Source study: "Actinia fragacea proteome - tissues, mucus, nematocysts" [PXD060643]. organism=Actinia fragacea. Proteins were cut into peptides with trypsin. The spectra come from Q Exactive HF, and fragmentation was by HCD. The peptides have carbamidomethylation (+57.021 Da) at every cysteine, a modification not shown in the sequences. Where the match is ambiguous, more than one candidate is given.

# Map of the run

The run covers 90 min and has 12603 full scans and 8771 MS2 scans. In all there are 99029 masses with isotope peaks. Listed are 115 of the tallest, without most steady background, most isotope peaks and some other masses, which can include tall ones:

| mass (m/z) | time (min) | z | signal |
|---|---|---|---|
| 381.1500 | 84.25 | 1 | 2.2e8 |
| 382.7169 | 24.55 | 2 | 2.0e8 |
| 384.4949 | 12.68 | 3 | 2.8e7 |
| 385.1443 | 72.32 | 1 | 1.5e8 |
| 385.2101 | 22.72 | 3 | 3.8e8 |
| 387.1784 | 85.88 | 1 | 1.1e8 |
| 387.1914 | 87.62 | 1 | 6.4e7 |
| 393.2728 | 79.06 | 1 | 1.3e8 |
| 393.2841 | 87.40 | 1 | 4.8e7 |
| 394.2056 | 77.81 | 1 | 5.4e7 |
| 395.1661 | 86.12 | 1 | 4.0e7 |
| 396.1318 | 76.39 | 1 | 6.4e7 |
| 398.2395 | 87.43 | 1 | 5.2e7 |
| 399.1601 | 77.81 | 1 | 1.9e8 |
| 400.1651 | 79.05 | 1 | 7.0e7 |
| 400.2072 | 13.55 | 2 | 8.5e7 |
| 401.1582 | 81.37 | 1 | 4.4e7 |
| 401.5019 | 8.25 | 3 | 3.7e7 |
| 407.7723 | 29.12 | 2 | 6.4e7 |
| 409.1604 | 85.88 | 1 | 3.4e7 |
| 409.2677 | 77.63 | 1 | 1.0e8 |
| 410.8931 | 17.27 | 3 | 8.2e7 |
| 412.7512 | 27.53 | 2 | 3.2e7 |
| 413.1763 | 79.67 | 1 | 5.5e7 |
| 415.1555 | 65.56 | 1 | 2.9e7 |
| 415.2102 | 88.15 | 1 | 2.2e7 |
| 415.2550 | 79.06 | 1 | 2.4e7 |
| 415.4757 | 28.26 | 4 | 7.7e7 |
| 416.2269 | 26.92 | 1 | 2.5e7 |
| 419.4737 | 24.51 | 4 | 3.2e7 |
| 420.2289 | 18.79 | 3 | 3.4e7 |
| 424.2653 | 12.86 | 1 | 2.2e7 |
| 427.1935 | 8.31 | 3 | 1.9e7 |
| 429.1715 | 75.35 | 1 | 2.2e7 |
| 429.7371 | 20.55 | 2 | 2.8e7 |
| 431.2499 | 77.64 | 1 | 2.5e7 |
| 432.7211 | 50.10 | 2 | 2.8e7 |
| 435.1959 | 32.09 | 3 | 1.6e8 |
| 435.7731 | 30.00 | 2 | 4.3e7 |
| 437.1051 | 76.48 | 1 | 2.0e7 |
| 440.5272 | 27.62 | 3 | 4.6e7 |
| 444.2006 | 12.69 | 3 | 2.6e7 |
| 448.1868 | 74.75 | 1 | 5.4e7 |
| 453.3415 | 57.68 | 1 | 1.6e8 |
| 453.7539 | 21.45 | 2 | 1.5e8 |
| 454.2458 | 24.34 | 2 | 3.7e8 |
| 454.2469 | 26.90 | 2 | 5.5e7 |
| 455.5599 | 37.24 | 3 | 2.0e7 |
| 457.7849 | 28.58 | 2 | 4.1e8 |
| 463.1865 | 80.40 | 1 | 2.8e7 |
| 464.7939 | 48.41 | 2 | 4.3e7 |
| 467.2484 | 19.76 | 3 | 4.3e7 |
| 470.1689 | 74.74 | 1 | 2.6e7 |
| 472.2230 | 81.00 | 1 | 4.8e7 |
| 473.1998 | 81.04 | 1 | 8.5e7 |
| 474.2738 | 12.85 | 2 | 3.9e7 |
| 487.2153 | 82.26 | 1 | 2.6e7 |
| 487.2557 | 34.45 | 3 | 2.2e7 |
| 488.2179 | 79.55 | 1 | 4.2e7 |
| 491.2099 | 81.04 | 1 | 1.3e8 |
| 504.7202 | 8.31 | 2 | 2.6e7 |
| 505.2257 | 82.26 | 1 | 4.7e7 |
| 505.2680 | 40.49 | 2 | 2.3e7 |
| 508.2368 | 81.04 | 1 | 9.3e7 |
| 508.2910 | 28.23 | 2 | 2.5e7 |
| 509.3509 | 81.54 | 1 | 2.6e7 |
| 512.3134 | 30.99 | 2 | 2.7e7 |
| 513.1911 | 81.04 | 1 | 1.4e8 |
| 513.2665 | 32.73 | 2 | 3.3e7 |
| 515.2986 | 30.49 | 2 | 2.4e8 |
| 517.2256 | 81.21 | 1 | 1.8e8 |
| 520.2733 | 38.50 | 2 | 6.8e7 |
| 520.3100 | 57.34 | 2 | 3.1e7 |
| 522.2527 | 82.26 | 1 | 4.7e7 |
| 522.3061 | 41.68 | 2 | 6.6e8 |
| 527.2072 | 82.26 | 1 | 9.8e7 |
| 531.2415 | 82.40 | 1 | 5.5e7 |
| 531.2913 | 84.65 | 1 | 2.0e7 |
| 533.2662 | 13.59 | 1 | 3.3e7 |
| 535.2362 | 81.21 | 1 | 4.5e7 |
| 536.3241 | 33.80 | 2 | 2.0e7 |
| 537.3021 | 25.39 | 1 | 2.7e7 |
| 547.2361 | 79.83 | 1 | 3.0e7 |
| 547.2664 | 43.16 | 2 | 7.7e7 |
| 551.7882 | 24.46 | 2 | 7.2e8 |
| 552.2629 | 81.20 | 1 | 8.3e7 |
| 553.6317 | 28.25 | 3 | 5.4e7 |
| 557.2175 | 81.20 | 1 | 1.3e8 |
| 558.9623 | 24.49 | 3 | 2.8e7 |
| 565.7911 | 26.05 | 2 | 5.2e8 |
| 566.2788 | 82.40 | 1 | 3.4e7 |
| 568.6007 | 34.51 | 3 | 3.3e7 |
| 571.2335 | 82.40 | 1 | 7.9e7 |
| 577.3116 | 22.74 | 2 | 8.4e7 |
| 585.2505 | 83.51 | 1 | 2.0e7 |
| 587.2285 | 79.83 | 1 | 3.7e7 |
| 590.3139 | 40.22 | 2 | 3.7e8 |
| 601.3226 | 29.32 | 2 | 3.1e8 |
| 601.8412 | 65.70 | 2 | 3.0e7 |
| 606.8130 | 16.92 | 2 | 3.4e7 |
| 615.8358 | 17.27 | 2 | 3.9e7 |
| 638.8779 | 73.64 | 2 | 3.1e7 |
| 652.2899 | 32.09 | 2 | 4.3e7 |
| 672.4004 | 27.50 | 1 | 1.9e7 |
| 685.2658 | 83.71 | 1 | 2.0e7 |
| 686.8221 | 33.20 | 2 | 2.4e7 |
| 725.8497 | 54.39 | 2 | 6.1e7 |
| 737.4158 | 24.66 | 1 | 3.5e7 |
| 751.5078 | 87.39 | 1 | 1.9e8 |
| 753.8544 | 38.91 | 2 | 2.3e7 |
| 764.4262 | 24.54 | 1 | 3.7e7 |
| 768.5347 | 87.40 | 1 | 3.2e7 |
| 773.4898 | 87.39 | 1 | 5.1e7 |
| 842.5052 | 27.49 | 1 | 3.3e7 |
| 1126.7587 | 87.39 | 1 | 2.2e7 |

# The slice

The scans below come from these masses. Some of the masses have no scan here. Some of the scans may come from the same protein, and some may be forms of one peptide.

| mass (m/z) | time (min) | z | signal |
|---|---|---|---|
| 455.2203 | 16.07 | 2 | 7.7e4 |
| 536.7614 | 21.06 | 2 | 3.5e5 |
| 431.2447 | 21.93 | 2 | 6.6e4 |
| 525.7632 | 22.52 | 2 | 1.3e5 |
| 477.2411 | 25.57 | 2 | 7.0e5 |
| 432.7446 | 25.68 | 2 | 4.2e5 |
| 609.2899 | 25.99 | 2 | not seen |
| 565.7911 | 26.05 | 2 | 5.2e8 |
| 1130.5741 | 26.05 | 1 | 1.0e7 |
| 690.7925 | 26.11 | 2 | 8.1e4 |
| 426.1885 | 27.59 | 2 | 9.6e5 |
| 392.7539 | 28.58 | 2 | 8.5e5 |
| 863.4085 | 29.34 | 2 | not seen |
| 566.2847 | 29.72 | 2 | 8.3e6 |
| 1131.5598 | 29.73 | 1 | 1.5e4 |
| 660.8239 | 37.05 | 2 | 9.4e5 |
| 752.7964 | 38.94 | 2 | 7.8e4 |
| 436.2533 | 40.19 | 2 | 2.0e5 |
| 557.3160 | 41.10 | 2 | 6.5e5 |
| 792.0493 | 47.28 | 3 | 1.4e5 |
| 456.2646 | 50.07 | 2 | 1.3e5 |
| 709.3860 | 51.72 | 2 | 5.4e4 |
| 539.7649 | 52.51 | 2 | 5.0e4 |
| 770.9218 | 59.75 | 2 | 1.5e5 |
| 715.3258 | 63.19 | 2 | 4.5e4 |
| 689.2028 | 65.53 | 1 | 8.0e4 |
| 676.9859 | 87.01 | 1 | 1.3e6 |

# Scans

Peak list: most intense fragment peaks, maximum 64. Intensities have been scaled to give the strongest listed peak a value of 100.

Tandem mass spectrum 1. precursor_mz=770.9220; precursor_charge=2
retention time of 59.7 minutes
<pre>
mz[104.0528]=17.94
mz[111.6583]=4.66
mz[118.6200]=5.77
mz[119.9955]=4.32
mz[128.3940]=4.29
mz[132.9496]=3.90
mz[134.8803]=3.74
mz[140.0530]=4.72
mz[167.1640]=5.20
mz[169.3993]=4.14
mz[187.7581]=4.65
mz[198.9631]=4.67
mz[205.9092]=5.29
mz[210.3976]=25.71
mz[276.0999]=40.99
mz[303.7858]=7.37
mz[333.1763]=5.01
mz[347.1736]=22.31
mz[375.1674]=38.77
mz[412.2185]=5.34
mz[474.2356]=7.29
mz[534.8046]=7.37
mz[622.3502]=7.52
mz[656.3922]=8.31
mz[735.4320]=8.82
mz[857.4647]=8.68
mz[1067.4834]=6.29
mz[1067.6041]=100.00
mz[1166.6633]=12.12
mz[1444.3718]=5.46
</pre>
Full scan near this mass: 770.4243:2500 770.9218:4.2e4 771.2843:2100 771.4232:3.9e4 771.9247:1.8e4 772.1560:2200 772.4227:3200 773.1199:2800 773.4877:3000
Best candidate: SGMVVPISNPLIGEK
Match confidence: probable
Source protein: Uncharacterized protein LOC116296163 isoform X1 (LOC116296163, A0A6P8I4Z4, Actinia tenebrosa)
Fragment matches: y3 (333.1763); y6 (656.3922); y8 (857.4647); y10 (1067.6041); y11 (1166.6633); b3 (276.0999); b4 (375.1674); b5 (474.2356); a4 (347.1736); internal-PISN (412.2185); internal-PISNPL (622.3502); Imm-M (104.0528)

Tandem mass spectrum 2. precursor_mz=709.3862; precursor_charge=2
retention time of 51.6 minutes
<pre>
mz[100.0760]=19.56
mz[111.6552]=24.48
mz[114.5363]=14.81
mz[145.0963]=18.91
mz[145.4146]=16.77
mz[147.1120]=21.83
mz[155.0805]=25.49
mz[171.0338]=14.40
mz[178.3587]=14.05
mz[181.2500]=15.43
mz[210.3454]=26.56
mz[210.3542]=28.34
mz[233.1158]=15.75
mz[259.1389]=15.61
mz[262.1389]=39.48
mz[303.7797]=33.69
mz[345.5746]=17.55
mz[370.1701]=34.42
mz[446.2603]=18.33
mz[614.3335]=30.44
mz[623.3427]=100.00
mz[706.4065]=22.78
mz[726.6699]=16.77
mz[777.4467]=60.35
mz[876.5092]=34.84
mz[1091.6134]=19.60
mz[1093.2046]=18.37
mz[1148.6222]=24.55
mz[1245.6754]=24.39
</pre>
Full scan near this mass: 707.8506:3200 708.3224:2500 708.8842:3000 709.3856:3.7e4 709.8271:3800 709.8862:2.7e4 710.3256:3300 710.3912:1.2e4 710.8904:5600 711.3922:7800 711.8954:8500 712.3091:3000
Best candidate: ATPGSQVAFLAIDK
Match confidence: confident
Source protein: CD109 antigen (LOC116299474, A0A6P8I7L3, Actinia tenebrosa)
Fragment matches: y1 (147.1120); y2 (262.1389); y4 (446.2603); y6 (706.4065); y7 (777.4467); y8 (876.5092); y10 (1091.6134); y11 (1148.6222); y12 (1245.6754); y12^2+ (623.3427); y12-H2O^2+ (614.3335); b2-H2O (155.0805); a2 (145.0963); internal-PGSQ (370.1701)

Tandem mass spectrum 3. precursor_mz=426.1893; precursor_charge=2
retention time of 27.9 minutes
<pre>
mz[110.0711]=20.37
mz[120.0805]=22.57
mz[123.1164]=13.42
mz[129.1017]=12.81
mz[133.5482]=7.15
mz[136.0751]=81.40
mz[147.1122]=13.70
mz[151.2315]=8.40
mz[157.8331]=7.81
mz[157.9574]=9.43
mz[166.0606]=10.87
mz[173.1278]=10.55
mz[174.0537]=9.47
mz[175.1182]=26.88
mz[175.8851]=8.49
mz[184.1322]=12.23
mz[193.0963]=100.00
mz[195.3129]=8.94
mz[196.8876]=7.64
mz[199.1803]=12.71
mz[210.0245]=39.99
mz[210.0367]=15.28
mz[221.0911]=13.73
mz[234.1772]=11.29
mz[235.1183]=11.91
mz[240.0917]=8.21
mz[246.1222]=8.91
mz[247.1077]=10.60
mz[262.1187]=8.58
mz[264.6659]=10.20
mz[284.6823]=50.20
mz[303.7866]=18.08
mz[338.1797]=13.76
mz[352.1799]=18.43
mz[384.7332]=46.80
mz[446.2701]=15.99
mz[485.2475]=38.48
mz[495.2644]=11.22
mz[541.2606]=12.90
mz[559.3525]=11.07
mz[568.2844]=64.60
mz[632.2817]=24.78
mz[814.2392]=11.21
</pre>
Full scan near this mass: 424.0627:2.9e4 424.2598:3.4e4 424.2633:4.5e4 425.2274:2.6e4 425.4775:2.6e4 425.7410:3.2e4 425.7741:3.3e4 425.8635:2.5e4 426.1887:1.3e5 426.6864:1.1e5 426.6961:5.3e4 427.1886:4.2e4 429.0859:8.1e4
Best candidate: not identified

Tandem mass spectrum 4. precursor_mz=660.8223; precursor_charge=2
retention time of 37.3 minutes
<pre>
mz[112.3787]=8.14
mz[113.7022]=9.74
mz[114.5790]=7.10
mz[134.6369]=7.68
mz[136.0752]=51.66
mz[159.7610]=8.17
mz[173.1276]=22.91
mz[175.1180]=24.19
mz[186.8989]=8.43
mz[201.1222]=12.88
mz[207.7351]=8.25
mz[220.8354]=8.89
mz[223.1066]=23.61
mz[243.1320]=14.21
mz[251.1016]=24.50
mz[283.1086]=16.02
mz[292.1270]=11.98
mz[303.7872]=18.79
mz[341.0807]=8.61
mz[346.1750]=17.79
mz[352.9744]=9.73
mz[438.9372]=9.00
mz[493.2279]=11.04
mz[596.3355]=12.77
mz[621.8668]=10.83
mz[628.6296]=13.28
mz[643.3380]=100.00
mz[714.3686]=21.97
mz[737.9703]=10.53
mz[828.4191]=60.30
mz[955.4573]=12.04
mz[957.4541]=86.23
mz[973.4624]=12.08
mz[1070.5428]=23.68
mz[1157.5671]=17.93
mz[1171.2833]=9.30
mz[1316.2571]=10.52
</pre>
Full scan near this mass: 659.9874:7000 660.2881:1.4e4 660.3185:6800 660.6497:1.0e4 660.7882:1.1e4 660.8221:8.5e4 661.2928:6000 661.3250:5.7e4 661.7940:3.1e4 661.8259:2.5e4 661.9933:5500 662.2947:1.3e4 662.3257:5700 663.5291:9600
Best candidate: YSIENAPEIER
Match confidence: confident
Source protein: Peptidyl-glycine alpha-amidating monooxygenase B-like isoform X1 (LOC116290559, A0A6P8HEP5, Actinia tenebrosa)
Fragment matches: y1 (175.1180); y5 (643.3380); y6 (714.3686); y7 (828.4191); y8 (957.4541); y9 (1070.5428); y10 (1157.5671); b2 (251.1016); b4 (493.2279); b3-H2O (346.1750); a2 (223.1066); internal-SI-CO (173.1276); internal-SI (201.1222); internal-IE (243.1320); Imm-Y (136.0752)

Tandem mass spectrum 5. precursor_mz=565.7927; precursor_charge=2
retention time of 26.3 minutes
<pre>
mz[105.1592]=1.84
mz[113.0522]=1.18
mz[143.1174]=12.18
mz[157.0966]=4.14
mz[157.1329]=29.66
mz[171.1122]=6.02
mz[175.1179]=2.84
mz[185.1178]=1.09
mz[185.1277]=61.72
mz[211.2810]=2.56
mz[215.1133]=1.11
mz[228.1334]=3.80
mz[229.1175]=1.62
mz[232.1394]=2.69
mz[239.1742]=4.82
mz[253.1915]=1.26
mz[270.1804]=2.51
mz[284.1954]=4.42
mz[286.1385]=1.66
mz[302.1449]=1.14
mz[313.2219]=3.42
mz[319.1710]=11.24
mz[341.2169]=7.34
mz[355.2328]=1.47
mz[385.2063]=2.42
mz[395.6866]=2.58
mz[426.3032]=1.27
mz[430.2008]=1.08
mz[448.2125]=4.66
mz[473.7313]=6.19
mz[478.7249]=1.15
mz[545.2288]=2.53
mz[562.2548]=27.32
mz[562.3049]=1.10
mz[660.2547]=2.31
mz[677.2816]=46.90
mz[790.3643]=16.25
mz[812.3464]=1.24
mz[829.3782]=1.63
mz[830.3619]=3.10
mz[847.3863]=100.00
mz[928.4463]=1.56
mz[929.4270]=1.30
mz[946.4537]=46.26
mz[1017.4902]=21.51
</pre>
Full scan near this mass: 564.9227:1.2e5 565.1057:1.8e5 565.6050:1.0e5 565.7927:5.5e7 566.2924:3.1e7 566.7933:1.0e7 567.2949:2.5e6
Best candidate: IAVGIDNESGR
Match confidence: confident
Source protein: DELTA-actitoxin-Afr1e (A0A515MEM9, Actinia fragacea)
Fragment matches: y1 (175.1179); y2 (232.1394); y3 (319.1710); y4 (448.2125); y5 (562.2548); y6 (677.2816); y7 (790.3643); y7^2+ (395.6866); y8 (847.3863); y9 (946.4537); y9^2+ (473.7313); y10 (1017.4902); b2 (185.1277); b3 (284.1954); b4 (341.2169); y2-NH3 (215.1133); y3-NH3 (302.1449); y4-H2O (430.2008); y5-NH3 (545.2288); y6-NH3 (660.2547); y8-H2O (829.3782); y8-NH3 (830.3619); y9-H2O (928.4463); y9-NH3 (929.4270); a2 (157.1329); a4 (313.2219); internal-AV-CO (143.1174); internal-VG (157.0966); internal-AV (171.1122); internal-AVG (228.1334); internal-ID (229.1175); internal-VGI (270.1804); internal-GID (286.1385); internal-VGID (385.2063)

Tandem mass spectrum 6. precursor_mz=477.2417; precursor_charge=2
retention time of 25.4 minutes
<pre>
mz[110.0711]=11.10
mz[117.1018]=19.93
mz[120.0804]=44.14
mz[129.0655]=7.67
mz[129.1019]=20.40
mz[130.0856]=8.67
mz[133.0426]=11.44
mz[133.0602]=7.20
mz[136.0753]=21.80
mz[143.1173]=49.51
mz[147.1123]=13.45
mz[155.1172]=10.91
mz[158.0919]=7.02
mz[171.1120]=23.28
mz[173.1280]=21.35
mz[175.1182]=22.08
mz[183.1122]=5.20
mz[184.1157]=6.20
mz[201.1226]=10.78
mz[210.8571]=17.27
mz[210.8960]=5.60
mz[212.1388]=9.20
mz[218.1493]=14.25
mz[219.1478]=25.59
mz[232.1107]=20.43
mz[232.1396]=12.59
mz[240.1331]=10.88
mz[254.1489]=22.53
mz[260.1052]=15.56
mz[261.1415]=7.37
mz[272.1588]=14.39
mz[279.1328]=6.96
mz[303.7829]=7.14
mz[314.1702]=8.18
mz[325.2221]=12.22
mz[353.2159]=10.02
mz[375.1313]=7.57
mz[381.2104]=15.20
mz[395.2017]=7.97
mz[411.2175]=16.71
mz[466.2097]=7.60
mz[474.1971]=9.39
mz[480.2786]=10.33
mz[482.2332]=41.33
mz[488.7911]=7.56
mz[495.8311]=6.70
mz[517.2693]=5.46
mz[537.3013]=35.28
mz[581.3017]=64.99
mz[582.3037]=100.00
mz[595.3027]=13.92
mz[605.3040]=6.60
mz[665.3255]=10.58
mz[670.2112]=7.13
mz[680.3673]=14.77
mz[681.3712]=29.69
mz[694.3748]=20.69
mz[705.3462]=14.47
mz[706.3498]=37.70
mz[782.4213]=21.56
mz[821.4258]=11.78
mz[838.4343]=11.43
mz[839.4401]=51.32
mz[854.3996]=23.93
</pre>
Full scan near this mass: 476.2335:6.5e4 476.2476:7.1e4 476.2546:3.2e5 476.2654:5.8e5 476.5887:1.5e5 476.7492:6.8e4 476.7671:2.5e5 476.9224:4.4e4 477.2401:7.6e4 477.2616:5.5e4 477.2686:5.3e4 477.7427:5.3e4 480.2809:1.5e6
Best candidate: VCVDVYAK
Match confidence: probable
Source protein: Uncharacterized protein LOC116296830 (LOC116296830, A0A6P8I7W4, Actinia tenebrosa)
Fragment matches: y1 (147.1123); y2 (218.1493); y3 (381.2104); y4 (480.2786); y5 (595.3027); y6 (694.3748); y7 (854.3996); b2 (260.1052); b4 (474.1971); y1-H2O (129.1019); y1-NH3 (130.0856); y2-NH3 (201.1226); a2 (232.1107); Imm-C(cam) (133.0426); Imm-Y (136.0753)

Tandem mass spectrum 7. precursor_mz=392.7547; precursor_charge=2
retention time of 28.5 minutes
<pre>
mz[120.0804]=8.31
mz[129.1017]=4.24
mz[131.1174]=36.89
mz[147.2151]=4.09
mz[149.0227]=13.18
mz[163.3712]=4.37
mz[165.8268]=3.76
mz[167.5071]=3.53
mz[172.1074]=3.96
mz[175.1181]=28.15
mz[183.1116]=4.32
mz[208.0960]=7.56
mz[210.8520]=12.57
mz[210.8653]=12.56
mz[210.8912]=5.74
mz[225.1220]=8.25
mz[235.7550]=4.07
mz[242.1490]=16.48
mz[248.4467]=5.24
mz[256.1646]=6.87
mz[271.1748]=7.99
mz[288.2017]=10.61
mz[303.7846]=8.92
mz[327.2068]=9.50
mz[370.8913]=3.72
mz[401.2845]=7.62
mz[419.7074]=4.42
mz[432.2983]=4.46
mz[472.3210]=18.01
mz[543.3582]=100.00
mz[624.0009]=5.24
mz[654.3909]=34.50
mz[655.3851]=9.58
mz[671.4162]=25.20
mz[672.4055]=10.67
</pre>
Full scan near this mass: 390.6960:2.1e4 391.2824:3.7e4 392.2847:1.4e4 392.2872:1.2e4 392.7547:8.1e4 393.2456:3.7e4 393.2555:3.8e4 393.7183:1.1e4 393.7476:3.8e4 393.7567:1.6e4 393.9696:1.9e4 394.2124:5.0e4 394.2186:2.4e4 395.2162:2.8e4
Best candidate: LQAALLR
Match confidence: confident
Source protein: Calcyphosin-like protein (LOC116299150, A0A6P8ICR7, Actinia tenebrosa)
Fragment matches: y1 (175.1181); y2 (288.2017); y3 (401.2845); y4 (472.3210); y5 (543.3582); y6 (671.4162); b2 (242.1490); y2-NH3 (271.1748); y6-NH3 (654.3909); b2-NH3 (225.1220); internal-AAL (256.1646)

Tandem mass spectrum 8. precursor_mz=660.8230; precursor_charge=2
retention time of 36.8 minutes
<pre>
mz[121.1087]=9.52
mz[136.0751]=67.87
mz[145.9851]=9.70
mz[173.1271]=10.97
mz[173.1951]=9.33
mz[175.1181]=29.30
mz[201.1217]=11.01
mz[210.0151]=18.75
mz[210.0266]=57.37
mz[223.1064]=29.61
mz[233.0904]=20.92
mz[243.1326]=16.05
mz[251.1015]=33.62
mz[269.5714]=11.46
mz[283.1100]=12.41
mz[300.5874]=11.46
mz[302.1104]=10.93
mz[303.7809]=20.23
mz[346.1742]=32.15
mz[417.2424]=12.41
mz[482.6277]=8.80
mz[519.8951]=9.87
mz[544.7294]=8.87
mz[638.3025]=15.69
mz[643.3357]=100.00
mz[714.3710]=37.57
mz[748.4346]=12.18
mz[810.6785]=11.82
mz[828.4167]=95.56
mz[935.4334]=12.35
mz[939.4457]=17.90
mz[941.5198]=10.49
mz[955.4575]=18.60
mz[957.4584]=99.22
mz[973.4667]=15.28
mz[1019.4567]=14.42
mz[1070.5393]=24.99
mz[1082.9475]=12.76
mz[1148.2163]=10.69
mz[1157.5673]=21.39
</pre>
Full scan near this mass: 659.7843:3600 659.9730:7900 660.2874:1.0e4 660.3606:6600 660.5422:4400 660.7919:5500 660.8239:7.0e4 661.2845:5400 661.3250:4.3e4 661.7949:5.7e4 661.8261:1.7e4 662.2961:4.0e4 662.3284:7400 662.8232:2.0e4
The same precursor as scan 4. Recurring here: that scan's b2, y1, y5, y6, y7, y8, y9 and y10.
Best candidate: YSIENAPEIER
Match confidence: confident
Source protein: Peptidyl-glycine alpha-amidating monooxygenase B-like isoform X1 (LOC116290559, A0A6P8HEP5, Actinia tenebrosa)
Fragment matches: y1 (175.1181); y3 (417.2424); y5 (643.3357); y6 (714.3710); y7 (828.4167); y8 (957.4584); y9 (1070.5393); y10 (1157.5673); b2 (251.1015); y8-H2O (939.4457); b2-H2O (233.0904); b3-H2O (346.1742); a2 (223.1064); internal-SI-CO (173.1271); internal-SI (201.1217); internal-IE (243.1326); Imm-Y (136.0751)

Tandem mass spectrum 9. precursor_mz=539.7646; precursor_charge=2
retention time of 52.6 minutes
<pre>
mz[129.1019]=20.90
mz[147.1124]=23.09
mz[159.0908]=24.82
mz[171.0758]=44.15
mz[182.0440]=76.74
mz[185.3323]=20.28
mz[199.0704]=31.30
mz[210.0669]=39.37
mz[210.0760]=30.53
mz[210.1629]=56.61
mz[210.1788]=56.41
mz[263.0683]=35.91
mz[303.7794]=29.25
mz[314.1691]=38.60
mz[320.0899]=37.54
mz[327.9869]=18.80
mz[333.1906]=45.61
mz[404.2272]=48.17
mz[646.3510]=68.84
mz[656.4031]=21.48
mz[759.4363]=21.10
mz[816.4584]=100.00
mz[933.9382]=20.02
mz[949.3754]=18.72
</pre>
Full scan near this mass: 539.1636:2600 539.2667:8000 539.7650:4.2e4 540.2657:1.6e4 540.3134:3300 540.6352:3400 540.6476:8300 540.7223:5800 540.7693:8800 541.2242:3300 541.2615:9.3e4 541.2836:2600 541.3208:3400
Best candidate: DM[+15.9949]GILEAWK
Match confidence: confident
Source protein: PC3-like endoprotease variant B (LOC116304938, A0A6P8ITN1, Actinia tenebrosa)
Fragment matches: y1 (147.1124); y2 (333.1906); y3 (404.2272); y5 (646.3510); y6 (759.4363); y7 (816.4584); b2 (263.0683); b3 (320.0899); y1-H2O (129.1019); b2-CH4SO (199.0704); internal-LEA (314.1691); Imm-W (159.0908)

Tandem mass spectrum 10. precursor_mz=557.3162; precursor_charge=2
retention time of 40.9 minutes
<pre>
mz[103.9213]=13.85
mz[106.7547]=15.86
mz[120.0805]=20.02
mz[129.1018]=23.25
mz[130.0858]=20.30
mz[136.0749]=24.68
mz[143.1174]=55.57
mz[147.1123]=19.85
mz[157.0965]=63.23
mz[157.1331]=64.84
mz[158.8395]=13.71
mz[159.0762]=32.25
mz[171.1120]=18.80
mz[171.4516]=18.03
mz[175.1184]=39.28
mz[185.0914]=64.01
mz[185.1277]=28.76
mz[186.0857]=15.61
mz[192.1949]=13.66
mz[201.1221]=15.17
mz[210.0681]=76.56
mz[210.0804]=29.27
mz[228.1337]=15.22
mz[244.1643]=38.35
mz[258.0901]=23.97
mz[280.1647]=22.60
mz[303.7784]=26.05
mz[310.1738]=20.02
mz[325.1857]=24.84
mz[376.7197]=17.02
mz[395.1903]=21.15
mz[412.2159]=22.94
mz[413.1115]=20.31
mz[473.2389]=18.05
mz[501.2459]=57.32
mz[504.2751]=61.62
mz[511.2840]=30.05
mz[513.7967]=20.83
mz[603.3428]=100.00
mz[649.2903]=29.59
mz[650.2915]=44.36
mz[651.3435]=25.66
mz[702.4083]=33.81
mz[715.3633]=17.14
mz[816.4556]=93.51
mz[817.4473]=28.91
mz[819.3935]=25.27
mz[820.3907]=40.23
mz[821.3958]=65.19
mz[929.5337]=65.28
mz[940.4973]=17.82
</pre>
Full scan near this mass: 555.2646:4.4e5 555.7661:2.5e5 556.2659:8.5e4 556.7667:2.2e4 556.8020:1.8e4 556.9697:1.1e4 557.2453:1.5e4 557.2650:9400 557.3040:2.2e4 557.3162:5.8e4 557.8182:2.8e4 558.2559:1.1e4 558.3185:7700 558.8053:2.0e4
Best candidate: SPLNVVITDR
Match confidence: confident
Source protein: Uncharacterized protein LOC116303545 (LOC116303545, A0A6P8IPJ7, Actinia tenebrosa)
Fragment matches: y1 (175.1184); y4 (504.2751); y5 (603.3428); y6 (702.4083); y7 (816.4556); y8 (929.5337); y9^2+ (513.7967); b2 (185.0914); b4 (412.2159); b5 (511.2840); b3-H2O (280.1647); b4-NH3 (395.1903); a2 (157.0965); internal-PLN (325.1857)

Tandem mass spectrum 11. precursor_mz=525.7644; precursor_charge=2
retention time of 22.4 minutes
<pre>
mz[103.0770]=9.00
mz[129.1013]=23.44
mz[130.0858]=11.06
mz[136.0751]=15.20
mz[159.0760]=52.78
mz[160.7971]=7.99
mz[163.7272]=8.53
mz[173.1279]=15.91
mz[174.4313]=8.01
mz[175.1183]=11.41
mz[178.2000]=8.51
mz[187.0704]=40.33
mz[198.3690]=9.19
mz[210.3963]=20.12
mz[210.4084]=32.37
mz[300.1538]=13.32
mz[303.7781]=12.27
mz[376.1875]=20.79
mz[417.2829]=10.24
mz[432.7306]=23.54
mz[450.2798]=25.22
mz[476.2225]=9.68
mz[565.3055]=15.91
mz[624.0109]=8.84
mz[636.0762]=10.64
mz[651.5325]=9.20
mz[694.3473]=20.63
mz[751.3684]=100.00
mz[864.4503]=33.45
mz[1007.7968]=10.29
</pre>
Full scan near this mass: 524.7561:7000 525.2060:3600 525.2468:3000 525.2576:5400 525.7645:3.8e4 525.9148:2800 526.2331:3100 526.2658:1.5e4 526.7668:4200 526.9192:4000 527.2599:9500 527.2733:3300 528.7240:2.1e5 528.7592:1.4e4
Best candidate: DALGEDKFR
Match confidence: confident
Source protein: Uncharacterized protein LOC116296163 isoform X1 (LOC116296163, A0A6P8I4Z4, Actinia tenebrosa)
Fragment matches: y1 (175.1183); y3 (450.2798); y4 (565.3055); y5 (694.3473); y6 (751.3684); y6^2+ (376.1875); y7 (864.4503); y7^2+ (432.7306); b2 (187.0704); b3 (300.1538); a2 (159.0760)

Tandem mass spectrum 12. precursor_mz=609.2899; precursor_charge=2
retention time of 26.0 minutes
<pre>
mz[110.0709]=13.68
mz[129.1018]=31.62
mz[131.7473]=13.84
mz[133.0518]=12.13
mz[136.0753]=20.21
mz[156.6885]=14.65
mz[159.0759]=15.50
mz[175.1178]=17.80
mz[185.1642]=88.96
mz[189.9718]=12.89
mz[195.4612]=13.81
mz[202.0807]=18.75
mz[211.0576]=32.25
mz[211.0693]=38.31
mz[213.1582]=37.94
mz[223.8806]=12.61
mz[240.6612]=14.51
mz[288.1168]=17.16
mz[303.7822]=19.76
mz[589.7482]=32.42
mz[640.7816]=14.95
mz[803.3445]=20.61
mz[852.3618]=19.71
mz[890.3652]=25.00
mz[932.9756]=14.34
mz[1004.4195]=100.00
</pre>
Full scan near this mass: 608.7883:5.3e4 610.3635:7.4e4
Best candidate: not identified

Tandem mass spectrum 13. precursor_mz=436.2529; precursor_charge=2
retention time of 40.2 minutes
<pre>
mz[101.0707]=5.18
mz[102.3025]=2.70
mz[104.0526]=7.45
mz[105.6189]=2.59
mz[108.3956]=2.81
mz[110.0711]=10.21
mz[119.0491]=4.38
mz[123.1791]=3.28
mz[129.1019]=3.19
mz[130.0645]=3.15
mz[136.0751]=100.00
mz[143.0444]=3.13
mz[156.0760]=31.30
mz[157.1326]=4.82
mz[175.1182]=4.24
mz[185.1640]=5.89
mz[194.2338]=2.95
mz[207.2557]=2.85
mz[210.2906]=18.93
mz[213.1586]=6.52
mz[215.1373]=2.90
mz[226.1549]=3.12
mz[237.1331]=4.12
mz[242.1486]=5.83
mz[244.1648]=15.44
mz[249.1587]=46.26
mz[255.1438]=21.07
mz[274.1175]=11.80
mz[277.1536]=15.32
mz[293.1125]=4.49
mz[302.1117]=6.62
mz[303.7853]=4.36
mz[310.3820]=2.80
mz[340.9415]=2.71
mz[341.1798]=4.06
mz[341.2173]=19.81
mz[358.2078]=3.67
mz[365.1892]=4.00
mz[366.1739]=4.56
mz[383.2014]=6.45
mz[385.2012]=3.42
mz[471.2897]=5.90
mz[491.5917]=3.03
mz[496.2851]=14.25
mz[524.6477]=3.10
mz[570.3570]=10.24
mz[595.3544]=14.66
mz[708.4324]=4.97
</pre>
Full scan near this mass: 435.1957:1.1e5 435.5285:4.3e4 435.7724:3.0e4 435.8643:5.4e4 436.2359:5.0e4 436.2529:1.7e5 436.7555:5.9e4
Best candidate: YLVLQVH
Match confidence: confident
Source protein: Peptidyl-glycine alpha-amidating monooxygenase B-like isoform X1 (LOC116290559, A0A6P8HEP5, Actinia tenebrosa)
Fragment matches: y1 (156.0760); y2 (255.1438); y3 (383.2014); y4 (496.2851); y5 (595.3544); y6 (708.4324); b2 (277.1536); y2-H2O (237.1331); y3-H2O (365.1892); y3-NH3 (366.1739); b3-H2O (358.2078); b4-H2O (471.2897); a2 (249.1587); internal-LV-CO (185.1640); internal-LV (213.1586); internal-LQ (242.1486); internal-VLQ (341.2173); Imm-Q (101.0707); Imm-H (110.0711); Imm-Y (136.0751)

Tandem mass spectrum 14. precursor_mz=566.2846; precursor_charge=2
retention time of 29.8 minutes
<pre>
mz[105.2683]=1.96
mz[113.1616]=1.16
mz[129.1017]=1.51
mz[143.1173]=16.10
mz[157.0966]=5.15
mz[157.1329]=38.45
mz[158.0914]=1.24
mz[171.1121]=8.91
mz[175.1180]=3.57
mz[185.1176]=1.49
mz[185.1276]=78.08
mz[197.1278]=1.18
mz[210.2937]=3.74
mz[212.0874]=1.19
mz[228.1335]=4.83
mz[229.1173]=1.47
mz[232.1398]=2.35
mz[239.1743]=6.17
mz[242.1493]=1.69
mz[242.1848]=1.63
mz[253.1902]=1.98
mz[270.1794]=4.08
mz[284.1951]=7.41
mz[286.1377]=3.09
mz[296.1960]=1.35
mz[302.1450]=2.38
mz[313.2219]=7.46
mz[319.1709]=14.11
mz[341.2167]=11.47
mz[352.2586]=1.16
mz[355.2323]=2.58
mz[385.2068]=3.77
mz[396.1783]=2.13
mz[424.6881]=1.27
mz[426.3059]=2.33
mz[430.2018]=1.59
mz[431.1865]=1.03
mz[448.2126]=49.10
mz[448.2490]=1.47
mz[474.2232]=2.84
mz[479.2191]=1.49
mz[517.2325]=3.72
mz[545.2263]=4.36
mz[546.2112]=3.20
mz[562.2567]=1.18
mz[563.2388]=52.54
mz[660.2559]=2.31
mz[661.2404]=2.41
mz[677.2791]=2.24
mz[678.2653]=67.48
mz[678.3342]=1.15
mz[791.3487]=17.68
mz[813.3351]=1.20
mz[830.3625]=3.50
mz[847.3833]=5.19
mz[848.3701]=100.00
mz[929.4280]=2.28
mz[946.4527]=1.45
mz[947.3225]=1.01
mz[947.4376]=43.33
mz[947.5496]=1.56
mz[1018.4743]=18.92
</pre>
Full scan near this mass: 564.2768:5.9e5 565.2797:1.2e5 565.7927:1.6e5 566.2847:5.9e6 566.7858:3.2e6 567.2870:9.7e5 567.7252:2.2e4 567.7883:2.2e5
Against scan 5, this peptide measures about 0.98 Da heavier. The peaks in common include scan 5's b2, b3, b4, y1, y2, y3 and y4. Moved by the same mass, divided by the ion's charge: that scan's y5 to 563.2388, y6 to 678.2653, y7 to 791.3487, y7^2+ to 396.1783, y8 to 848.3701.
Best candidate: IAVGIDN[+0.9840]ESGR
Match confidence: confident
Source protein: DELTA-actitoxin-Afr1e (A0A515MEM9, Actinia fragacea)
Fragment matches: y1 (175.1180); y2 (232.1398); y3 (319.1709); y4 (448.2126); y5 (563.2388); y6 (678.2653); y7 (791.3487); y7^2+ (396.1783); y8 (848.3701); y8^2+ (424.6881); y9 (947.4376); y9^2+ (474.2232); y10 (1018.4743); b2 (185.1276); b3 (284.1951); b4 (341.2167); y1-NH3 (158.0914); y3-NH3 (302.1450); y4-H2O (430.2018); y4-NH3 (431.1865); y5-H2O (545.2263); y5-NH3 (546.2112); y6-H2O (660.2559); y6-NH3 (661.2404); y8-H2O (830.3625); y9-H2O (929.4280); a2 (157.1329); a4 (313.2219); internal-VG-CO (129.1017); internal-AV-CO (143.1173); internal-VG (157.0966); internal-AV (171.1121); internal-AVG (228.1335); internal-ID (229.1173); internal-VGI (270.1794); internal-GID (286.1377); internal-VGID (385.2068)

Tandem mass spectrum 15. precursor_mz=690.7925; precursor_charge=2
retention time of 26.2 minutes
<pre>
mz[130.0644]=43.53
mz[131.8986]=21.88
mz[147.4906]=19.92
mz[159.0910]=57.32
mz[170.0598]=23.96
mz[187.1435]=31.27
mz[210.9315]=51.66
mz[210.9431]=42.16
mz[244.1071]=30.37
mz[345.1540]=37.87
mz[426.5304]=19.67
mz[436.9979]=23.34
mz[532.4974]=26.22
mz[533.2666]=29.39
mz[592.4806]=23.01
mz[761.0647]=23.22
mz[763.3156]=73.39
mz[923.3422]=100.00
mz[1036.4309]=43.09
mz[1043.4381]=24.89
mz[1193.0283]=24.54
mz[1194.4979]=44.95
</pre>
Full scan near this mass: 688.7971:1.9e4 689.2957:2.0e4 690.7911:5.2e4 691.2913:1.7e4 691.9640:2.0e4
Best candidate: no confident match

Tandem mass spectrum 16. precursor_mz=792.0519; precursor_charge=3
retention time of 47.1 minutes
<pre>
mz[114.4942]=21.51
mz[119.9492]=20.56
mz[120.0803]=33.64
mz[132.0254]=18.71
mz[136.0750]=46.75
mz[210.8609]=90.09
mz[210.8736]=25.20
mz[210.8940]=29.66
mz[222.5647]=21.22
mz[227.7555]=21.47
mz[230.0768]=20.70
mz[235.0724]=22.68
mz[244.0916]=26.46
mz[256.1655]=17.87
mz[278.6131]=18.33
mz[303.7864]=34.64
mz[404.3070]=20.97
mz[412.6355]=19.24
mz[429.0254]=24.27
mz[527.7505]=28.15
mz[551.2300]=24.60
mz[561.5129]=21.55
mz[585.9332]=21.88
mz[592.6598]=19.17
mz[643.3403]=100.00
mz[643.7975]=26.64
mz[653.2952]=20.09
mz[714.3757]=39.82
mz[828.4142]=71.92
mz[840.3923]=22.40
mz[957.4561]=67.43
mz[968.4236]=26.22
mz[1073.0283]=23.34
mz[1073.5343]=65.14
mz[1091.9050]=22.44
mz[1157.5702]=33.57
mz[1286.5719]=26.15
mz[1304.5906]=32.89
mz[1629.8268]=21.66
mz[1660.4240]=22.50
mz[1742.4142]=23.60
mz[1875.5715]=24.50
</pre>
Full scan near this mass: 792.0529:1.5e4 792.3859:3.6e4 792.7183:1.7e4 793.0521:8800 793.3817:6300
Against scan 8, this peptide measures about 1053.50 Da heavier. Recurring here: scan 8's y5, y6, y7, y8 and y10. Shifted by that mass: scan 8's b2 to 1304.5906 (b11 here).
Best candidate: NDPQRPQAFYSIENAPEIER
Match confidence: probable
Source protein: Peptidyl-glycine alpha-amidating monooxygenase B-like isoform X1 (LOC116290559, A0A6P8HEP5, Actinia tenebrosa)
Fragment matches: y5 (643.3403); y6 (714.3757); y7 (828.4142); y8 (957.4561); y10 (1157.5702); y18^2+ (1073.0283); b2 (230.0768); b9^2+ (527.7505); b11 (1304.5906); b11-H2O (1286.5719); b11-H2O^2+ (643.7975); internal-EN (244.0916); Imm-F (120.0803); Imm-Y (136.0750)

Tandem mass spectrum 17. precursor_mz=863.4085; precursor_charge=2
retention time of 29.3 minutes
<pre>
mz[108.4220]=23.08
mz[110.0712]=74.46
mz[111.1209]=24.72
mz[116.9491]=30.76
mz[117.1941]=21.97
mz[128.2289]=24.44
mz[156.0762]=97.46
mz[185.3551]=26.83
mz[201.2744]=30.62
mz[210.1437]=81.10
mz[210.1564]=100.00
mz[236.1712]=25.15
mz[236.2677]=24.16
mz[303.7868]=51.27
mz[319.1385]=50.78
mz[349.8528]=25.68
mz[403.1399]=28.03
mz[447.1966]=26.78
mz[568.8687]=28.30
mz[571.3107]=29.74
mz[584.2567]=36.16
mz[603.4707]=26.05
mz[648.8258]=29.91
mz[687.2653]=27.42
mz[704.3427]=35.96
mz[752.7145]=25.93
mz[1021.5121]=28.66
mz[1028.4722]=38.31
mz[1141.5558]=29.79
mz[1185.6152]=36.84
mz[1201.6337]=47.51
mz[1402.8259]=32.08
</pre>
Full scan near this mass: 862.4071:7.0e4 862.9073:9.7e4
Best candidate: unassigned

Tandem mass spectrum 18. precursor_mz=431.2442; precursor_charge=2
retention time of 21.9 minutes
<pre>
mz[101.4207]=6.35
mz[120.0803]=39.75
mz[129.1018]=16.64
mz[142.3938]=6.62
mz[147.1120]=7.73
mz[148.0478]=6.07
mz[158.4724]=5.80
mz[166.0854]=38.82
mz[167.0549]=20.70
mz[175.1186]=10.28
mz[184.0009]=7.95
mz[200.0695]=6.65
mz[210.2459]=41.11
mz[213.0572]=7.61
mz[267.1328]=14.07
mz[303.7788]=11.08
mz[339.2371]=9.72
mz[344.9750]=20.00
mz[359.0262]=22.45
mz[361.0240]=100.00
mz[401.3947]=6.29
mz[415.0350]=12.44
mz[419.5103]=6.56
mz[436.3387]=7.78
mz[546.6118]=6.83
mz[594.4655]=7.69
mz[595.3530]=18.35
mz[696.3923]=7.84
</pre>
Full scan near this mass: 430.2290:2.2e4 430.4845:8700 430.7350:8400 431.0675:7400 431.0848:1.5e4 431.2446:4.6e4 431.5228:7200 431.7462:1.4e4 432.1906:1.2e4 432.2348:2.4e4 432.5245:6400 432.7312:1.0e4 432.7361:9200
Best candidate: KPLAGQTF
Match confidence: possible
Source protein: Four and a half LIM domains protein 2-like (LOC116299766, A0A6P8IAU5, Actinia tenebrosa), if the peptide is right
Fragment matches: y1 (166.0854); y2 (267.1328); b3 (339.2371); b6 (595.3530); Imm-F (120.0803)

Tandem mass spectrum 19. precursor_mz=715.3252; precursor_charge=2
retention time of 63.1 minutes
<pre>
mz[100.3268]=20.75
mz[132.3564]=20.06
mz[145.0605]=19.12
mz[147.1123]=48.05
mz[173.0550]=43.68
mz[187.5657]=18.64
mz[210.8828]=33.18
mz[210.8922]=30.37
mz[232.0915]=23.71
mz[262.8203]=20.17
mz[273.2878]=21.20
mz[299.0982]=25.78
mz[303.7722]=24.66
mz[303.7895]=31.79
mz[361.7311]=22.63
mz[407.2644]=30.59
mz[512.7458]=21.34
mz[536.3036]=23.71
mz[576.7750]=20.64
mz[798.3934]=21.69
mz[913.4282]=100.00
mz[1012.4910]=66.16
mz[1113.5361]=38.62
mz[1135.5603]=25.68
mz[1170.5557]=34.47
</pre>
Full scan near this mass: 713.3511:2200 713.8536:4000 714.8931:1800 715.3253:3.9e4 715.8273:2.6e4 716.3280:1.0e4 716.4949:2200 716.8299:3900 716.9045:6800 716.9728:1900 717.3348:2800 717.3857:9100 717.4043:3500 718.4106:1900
Best candidate: DGSGTVDFDEFIK
Match confidence: confident
Source protein: Calcyphosin-like protein (LOC116299150, A0A6P8ICR7, Actinia tenebrosa)
Fragment matches: y1 (147.1123); y3 (407.2644); y4 (536.3036); y6 (798.3934); y7 (913.4282); y8 (1012.4910); y9 (1113.5361); y10 (1170.5557); b2 (173.0550); y10-H2O^2+ (576.7750); b4-H2O (299.0982); a2 (145.0605); a3 (232.0915)

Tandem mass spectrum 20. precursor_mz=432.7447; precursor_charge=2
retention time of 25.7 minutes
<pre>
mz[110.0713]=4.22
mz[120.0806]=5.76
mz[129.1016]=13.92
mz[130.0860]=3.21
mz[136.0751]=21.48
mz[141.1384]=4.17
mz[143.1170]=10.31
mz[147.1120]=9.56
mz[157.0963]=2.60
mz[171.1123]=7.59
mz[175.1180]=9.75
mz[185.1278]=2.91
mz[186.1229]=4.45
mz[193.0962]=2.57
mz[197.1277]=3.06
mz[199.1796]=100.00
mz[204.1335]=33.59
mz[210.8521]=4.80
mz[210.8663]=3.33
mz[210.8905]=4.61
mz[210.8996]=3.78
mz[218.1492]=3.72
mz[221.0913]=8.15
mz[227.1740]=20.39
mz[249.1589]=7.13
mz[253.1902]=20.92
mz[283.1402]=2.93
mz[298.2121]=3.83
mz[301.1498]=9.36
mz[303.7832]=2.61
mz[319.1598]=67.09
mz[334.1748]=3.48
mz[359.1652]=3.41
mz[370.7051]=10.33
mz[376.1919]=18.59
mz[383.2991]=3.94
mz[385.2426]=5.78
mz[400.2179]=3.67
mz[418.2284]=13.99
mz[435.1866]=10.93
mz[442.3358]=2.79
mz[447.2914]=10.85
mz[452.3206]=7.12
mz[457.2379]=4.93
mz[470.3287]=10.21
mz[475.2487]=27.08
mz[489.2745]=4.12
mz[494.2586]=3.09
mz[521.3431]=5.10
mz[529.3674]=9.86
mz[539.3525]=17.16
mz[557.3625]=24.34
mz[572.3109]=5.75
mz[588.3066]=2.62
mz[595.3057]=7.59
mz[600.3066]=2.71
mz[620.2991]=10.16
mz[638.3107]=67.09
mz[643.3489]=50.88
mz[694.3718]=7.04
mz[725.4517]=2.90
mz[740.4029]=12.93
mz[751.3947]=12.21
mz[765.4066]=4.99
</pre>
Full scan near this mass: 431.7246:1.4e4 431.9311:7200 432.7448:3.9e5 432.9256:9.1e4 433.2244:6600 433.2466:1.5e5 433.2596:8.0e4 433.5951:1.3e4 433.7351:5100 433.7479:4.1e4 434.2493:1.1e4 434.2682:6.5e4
Best candidate: IIYGVN[+0.9840]GK
Match confidence: confident
Source protein: Uncharacterized protein LOC116290938 (LOC116290938, A0A6P8HMQ5, Actinia tenebrosa)
Fragment matches: y1 (147.1120); y2 (204.1335); y3 (319.1598); y4 (418.2284); y5 (475.2487); y6 (638.3107); y7 (751.3947); b2 (227.1740); y1-H2O (129.1016); y1-NH3 (130.0860); y2-H2O (186.1229); y3-H2O (301.1498); y4-H2O (400.2179); a2 (199.1796); internal-GV (157.0963); internal-YG-CO (193.0962); internal-YG (221.0913); internal-IYG (334.1748); internal-YGVN[+0.9840] (435.1866); Imm-Y (136.0751)

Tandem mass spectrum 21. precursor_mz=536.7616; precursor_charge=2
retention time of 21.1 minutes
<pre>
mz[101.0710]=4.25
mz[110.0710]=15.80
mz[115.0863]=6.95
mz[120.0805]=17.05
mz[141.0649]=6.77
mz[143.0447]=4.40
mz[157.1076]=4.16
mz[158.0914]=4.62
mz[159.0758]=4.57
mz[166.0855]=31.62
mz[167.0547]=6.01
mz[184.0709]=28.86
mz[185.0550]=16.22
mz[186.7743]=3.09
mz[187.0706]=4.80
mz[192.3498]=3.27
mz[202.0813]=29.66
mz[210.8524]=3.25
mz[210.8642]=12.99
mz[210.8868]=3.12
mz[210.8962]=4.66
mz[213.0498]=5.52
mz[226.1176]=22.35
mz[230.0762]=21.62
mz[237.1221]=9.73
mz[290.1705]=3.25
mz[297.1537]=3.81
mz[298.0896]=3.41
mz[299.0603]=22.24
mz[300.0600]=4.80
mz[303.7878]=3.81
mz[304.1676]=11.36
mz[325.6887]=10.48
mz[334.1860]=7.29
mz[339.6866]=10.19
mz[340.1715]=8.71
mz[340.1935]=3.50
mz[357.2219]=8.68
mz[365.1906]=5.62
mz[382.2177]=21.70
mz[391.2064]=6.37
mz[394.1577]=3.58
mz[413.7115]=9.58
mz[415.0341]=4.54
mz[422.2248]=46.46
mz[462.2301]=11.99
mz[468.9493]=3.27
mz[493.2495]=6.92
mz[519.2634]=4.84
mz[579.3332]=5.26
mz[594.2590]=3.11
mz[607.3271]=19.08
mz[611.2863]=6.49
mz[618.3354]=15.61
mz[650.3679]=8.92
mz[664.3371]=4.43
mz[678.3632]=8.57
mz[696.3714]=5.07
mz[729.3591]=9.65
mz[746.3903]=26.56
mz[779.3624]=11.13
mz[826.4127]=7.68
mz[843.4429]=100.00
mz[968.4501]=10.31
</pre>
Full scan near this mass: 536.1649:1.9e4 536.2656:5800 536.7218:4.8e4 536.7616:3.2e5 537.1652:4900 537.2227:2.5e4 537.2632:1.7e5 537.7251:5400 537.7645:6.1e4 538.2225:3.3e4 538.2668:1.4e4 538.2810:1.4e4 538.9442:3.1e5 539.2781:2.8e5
Best candidate: NDPQRPQAF
Match confidence: confident
Source protein: Peptidyl-glycine alpha-amidating monooxygenase B-like isoform X1 (LOC116290559, A0A6P8HEP5, Actinia tenebrosa)
Fragment matches: y1 (166.0855); y2 (237.1221); y4 (462.2301); y5 (618.3354); y6 (746.3903); y7 (843.4429); y7^2+ (422.2248); b2 (230.0762); b5 (611.2863); y6-NH3 (729.3591); y7-NH3 (826.4127); y7-NH3^2+ (413.7115); b2-NH3 (213.0498); b5-NH3 (594.2590); a2 (202.0813); internal-PQ (226.1176); internal-PQA (297.1537); internal-PQR (382.2177); internal-PQRPQ (607.3271); internal-PQRPQA (678.3632); Imm-Q (101.0710); Imm-F (120.0805)

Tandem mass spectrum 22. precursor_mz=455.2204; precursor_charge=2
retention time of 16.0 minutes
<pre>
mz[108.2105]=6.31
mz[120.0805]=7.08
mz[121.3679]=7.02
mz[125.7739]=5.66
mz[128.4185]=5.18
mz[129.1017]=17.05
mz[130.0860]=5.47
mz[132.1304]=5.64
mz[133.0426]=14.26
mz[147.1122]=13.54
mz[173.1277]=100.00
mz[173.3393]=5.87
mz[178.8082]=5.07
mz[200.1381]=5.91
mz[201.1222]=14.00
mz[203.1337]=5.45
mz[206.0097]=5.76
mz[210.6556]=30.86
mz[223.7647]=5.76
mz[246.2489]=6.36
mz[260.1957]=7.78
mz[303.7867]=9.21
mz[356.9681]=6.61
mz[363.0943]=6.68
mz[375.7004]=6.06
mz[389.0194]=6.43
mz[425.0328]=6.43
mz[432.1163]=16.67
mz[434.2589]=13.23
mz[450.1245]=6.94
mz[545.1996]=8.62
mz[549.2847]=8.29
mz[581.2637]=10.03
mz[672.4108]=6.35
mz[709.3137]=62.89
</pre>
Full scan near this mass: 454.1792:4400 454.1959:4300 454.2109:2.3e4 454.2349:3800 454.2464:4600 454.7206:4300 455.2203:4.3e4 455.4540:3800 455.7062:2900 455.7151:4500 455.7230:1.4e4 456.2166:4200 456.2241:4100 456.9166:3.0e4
Best candidate: SLCDSSIK
Match confidence: confident
Source protein: Neurogenic locus notch homolog protein 1-like (LOC116300379, A0A6P8IF13, Actinia tenebrosa)
Fragment matches: y1 (147.1122); y2 (260.1957); y4 (434.2589); y5 (549.2847); y6 (709.3137); b2 (201.1222); y1-H2O (129.1017); y1-NH3 (130.0860); b5-H2O (545.1996); a2 (173.1277); internal-CDS (363.0943); internal-CDSS (450.1245); Imm-C(cam) (133.0426)

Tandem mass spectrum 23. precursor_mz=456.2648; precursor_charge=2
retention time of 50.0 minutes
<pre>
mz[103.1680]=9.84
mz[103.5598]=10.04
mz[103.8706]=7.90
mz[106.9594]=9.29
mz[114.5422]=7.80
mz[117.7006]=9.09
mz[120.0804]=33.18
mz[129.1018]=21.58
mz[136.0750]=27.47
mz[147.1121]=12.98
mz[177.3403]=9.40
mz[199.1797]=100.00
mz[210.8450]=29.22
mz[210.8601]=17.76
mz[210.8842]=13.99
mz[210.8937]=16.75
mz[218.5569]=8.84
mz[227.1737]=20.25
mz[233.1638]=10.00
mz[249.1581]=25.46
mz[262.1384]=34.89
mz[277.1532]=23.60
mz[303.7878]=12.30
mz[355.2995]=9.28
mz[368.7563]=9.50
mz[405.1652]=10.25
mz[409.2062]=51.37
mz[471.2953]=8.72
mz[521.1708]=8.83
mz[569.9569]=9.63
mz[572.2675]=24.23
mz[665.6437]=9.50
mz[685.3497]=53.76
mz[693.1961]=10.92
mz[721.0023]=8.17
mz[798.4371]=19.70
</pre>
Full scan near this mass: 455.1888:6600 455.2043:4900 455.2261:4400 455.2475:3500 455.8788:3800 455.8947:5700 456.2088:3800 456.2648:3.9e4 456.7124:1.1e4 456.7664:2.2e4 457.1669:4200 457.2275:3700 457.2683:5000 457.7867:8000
Best candidate: LILYFDK
Match confidence: confident
Source protein: CD109 antigen (LOC116299474, A0A6P8I7L3, Actinia tenebrosa)
Fragment matches: y1 (147.1121); y2 (262.1384); y3 (409.2062); y4 (572.2675); y5 (685.3497); y6 (798.4371); b2 (227.1737); y1-H2O (129.1018); a2 (199.1797); internal-LY-CO (249.1581); internal-LY (277.1532); Imm-F (120.0804); Imm-Y (136.0750)

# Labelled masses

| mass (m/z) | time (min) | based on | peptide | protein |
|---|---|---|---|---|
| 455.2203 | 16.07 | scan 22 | SLCDSSIK | Neurogenic locus notch homolog protein 1-like (A0A6P8IF13) |
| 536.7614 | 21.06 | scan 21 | NDPQRPQAF | Peptidyl-glycine alpha-amidating monooxygenase B-like isoform X1 (A0A6P8HEP5) |
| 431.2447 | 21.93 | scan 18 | KPLAGQTF (uncertain) | Four and a half LIM domains protein 2-like (A0A6P8IAU5), if the peptide is right |
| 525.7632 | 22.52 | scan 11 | DALGEDKFR | Uncharacterized protein LOC116296163 isoform X1 (A0A6P8I4Z4) |
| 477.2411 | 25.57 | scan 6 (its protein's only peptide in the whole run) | VCVDVYAK | Uncharacterized protein LOC116296830 (A0A6P8I7W4) (rests on one peptide) |
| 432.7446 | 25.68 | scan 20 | IIYGVN[+0.9840]GK | Uncharacterized protein LOC116290938 (A0A6P8HMQ5) |
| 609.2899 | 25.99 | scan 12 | no label | - |
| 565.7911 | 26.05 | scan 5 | IAVGIDNESGR | DELTA-actitoxin-Afr1e (A0A515MEM9) |
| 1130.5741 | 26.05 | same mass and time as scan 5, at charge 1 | IAVGIDNESGR | DELTA-actitoxin-Afr1e (A0A515MEM9) |
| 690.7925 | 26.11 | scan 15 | no label | - |
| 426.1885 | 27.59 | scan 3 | no label | - |
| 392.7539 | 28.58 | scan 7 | LQAALLR | Calcyphosin-like protein (A0A6P8ICR7) |
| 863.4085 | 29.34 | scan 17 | no label | - |
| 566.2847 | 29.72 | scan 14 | IAVGIDN[+0.9840]ESGR | DELTA-actitoxin-Afr1e (A0A515MEM9) |
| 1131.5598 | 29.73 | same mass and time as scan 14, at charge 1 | IAVGIDN[+0.9840]ESGR | DELTA-actitoxin-Afr1e (A0A515MEM9) |
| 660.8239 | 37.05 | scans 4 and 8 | YSIENAPEIER | Peptidyl-glycine alpha-amidating monooxygenase B-like isoform X1 (A0A6P8HEP5) |
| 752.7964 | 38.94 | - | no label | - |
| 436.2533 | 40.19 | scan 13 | YLVLQVH | Peptidyl-glycine alpha-amidating monooxygenase B-like isoform X1 (A0A6P8HEP5) |
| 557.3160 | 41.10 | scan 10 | SPLNVVITDR | Uncharacterized protein LOC116303545 (A0A6P8IPJ7) |
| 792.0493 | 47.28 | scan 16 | NDPQRPQAFYSIENAPEIER | Peptidyl-glycine alpha-amidating monooxygenase B-like isoform X1 (A0A6P8HEP5) |
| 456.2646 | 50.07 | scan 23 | LILYFDK | CD109 antigen (A0A6P8I7L3) |
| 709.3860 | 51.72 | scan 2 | ATPGSQVAFLAIDK | CD109 antigen (A0A6P8I7L3) |
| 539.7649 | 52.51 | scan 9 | DM[+15.9949]GILEAWK | PC3-like endoprotease variant B (A0A6P8ITN1) |
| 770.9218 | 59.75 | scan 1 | SGMVVPISNPLIGEK | Uncharacterized protein LOC116296163 isoform X1 (A0A6P8I4Z4) |
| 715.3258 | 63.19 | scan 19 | DGSGTVDFDEFIK | Calcyphosin-like protein (A0A6P8ICR7) |
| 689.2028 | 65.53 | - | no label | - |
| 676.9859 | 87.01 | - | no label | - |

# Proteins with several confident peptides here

- Scans 1 and 11: 2 peptides of Uncharacterized protein LOC116296163 isoform X1 (LOC116296163, A0A6P8I4Z4, Actinia tenebrosa). These scans cover residues 383-391 and 701-715 of its 894 residues.
- Scans 2 and 23: 2 peptides of CD109 antigen (LOC116299474, A0A6P8I7L3, Actinia tenebrosa). These scans cover residues 573-586 and 1378-1384 of its 1492 residues.
- Scans 4, 8, 13, 16 and 21: 4 peptides of Peptidyl-glycine alpha-amidating monooxygenase B-like isoform X1 (LOC116290559, A0A6P8HEP5, Actinia tenebrosa). These scans cover residues 157-163 and 261-280 of its 696 residues.
- Scans 7 and 19: 2 peptides of Calcyphosin-like protein (LOC116299150, A0A6P8ICR7, Actinia tenebrosa). These scans cover residues 27-33 and 88-100 of its 206 residues.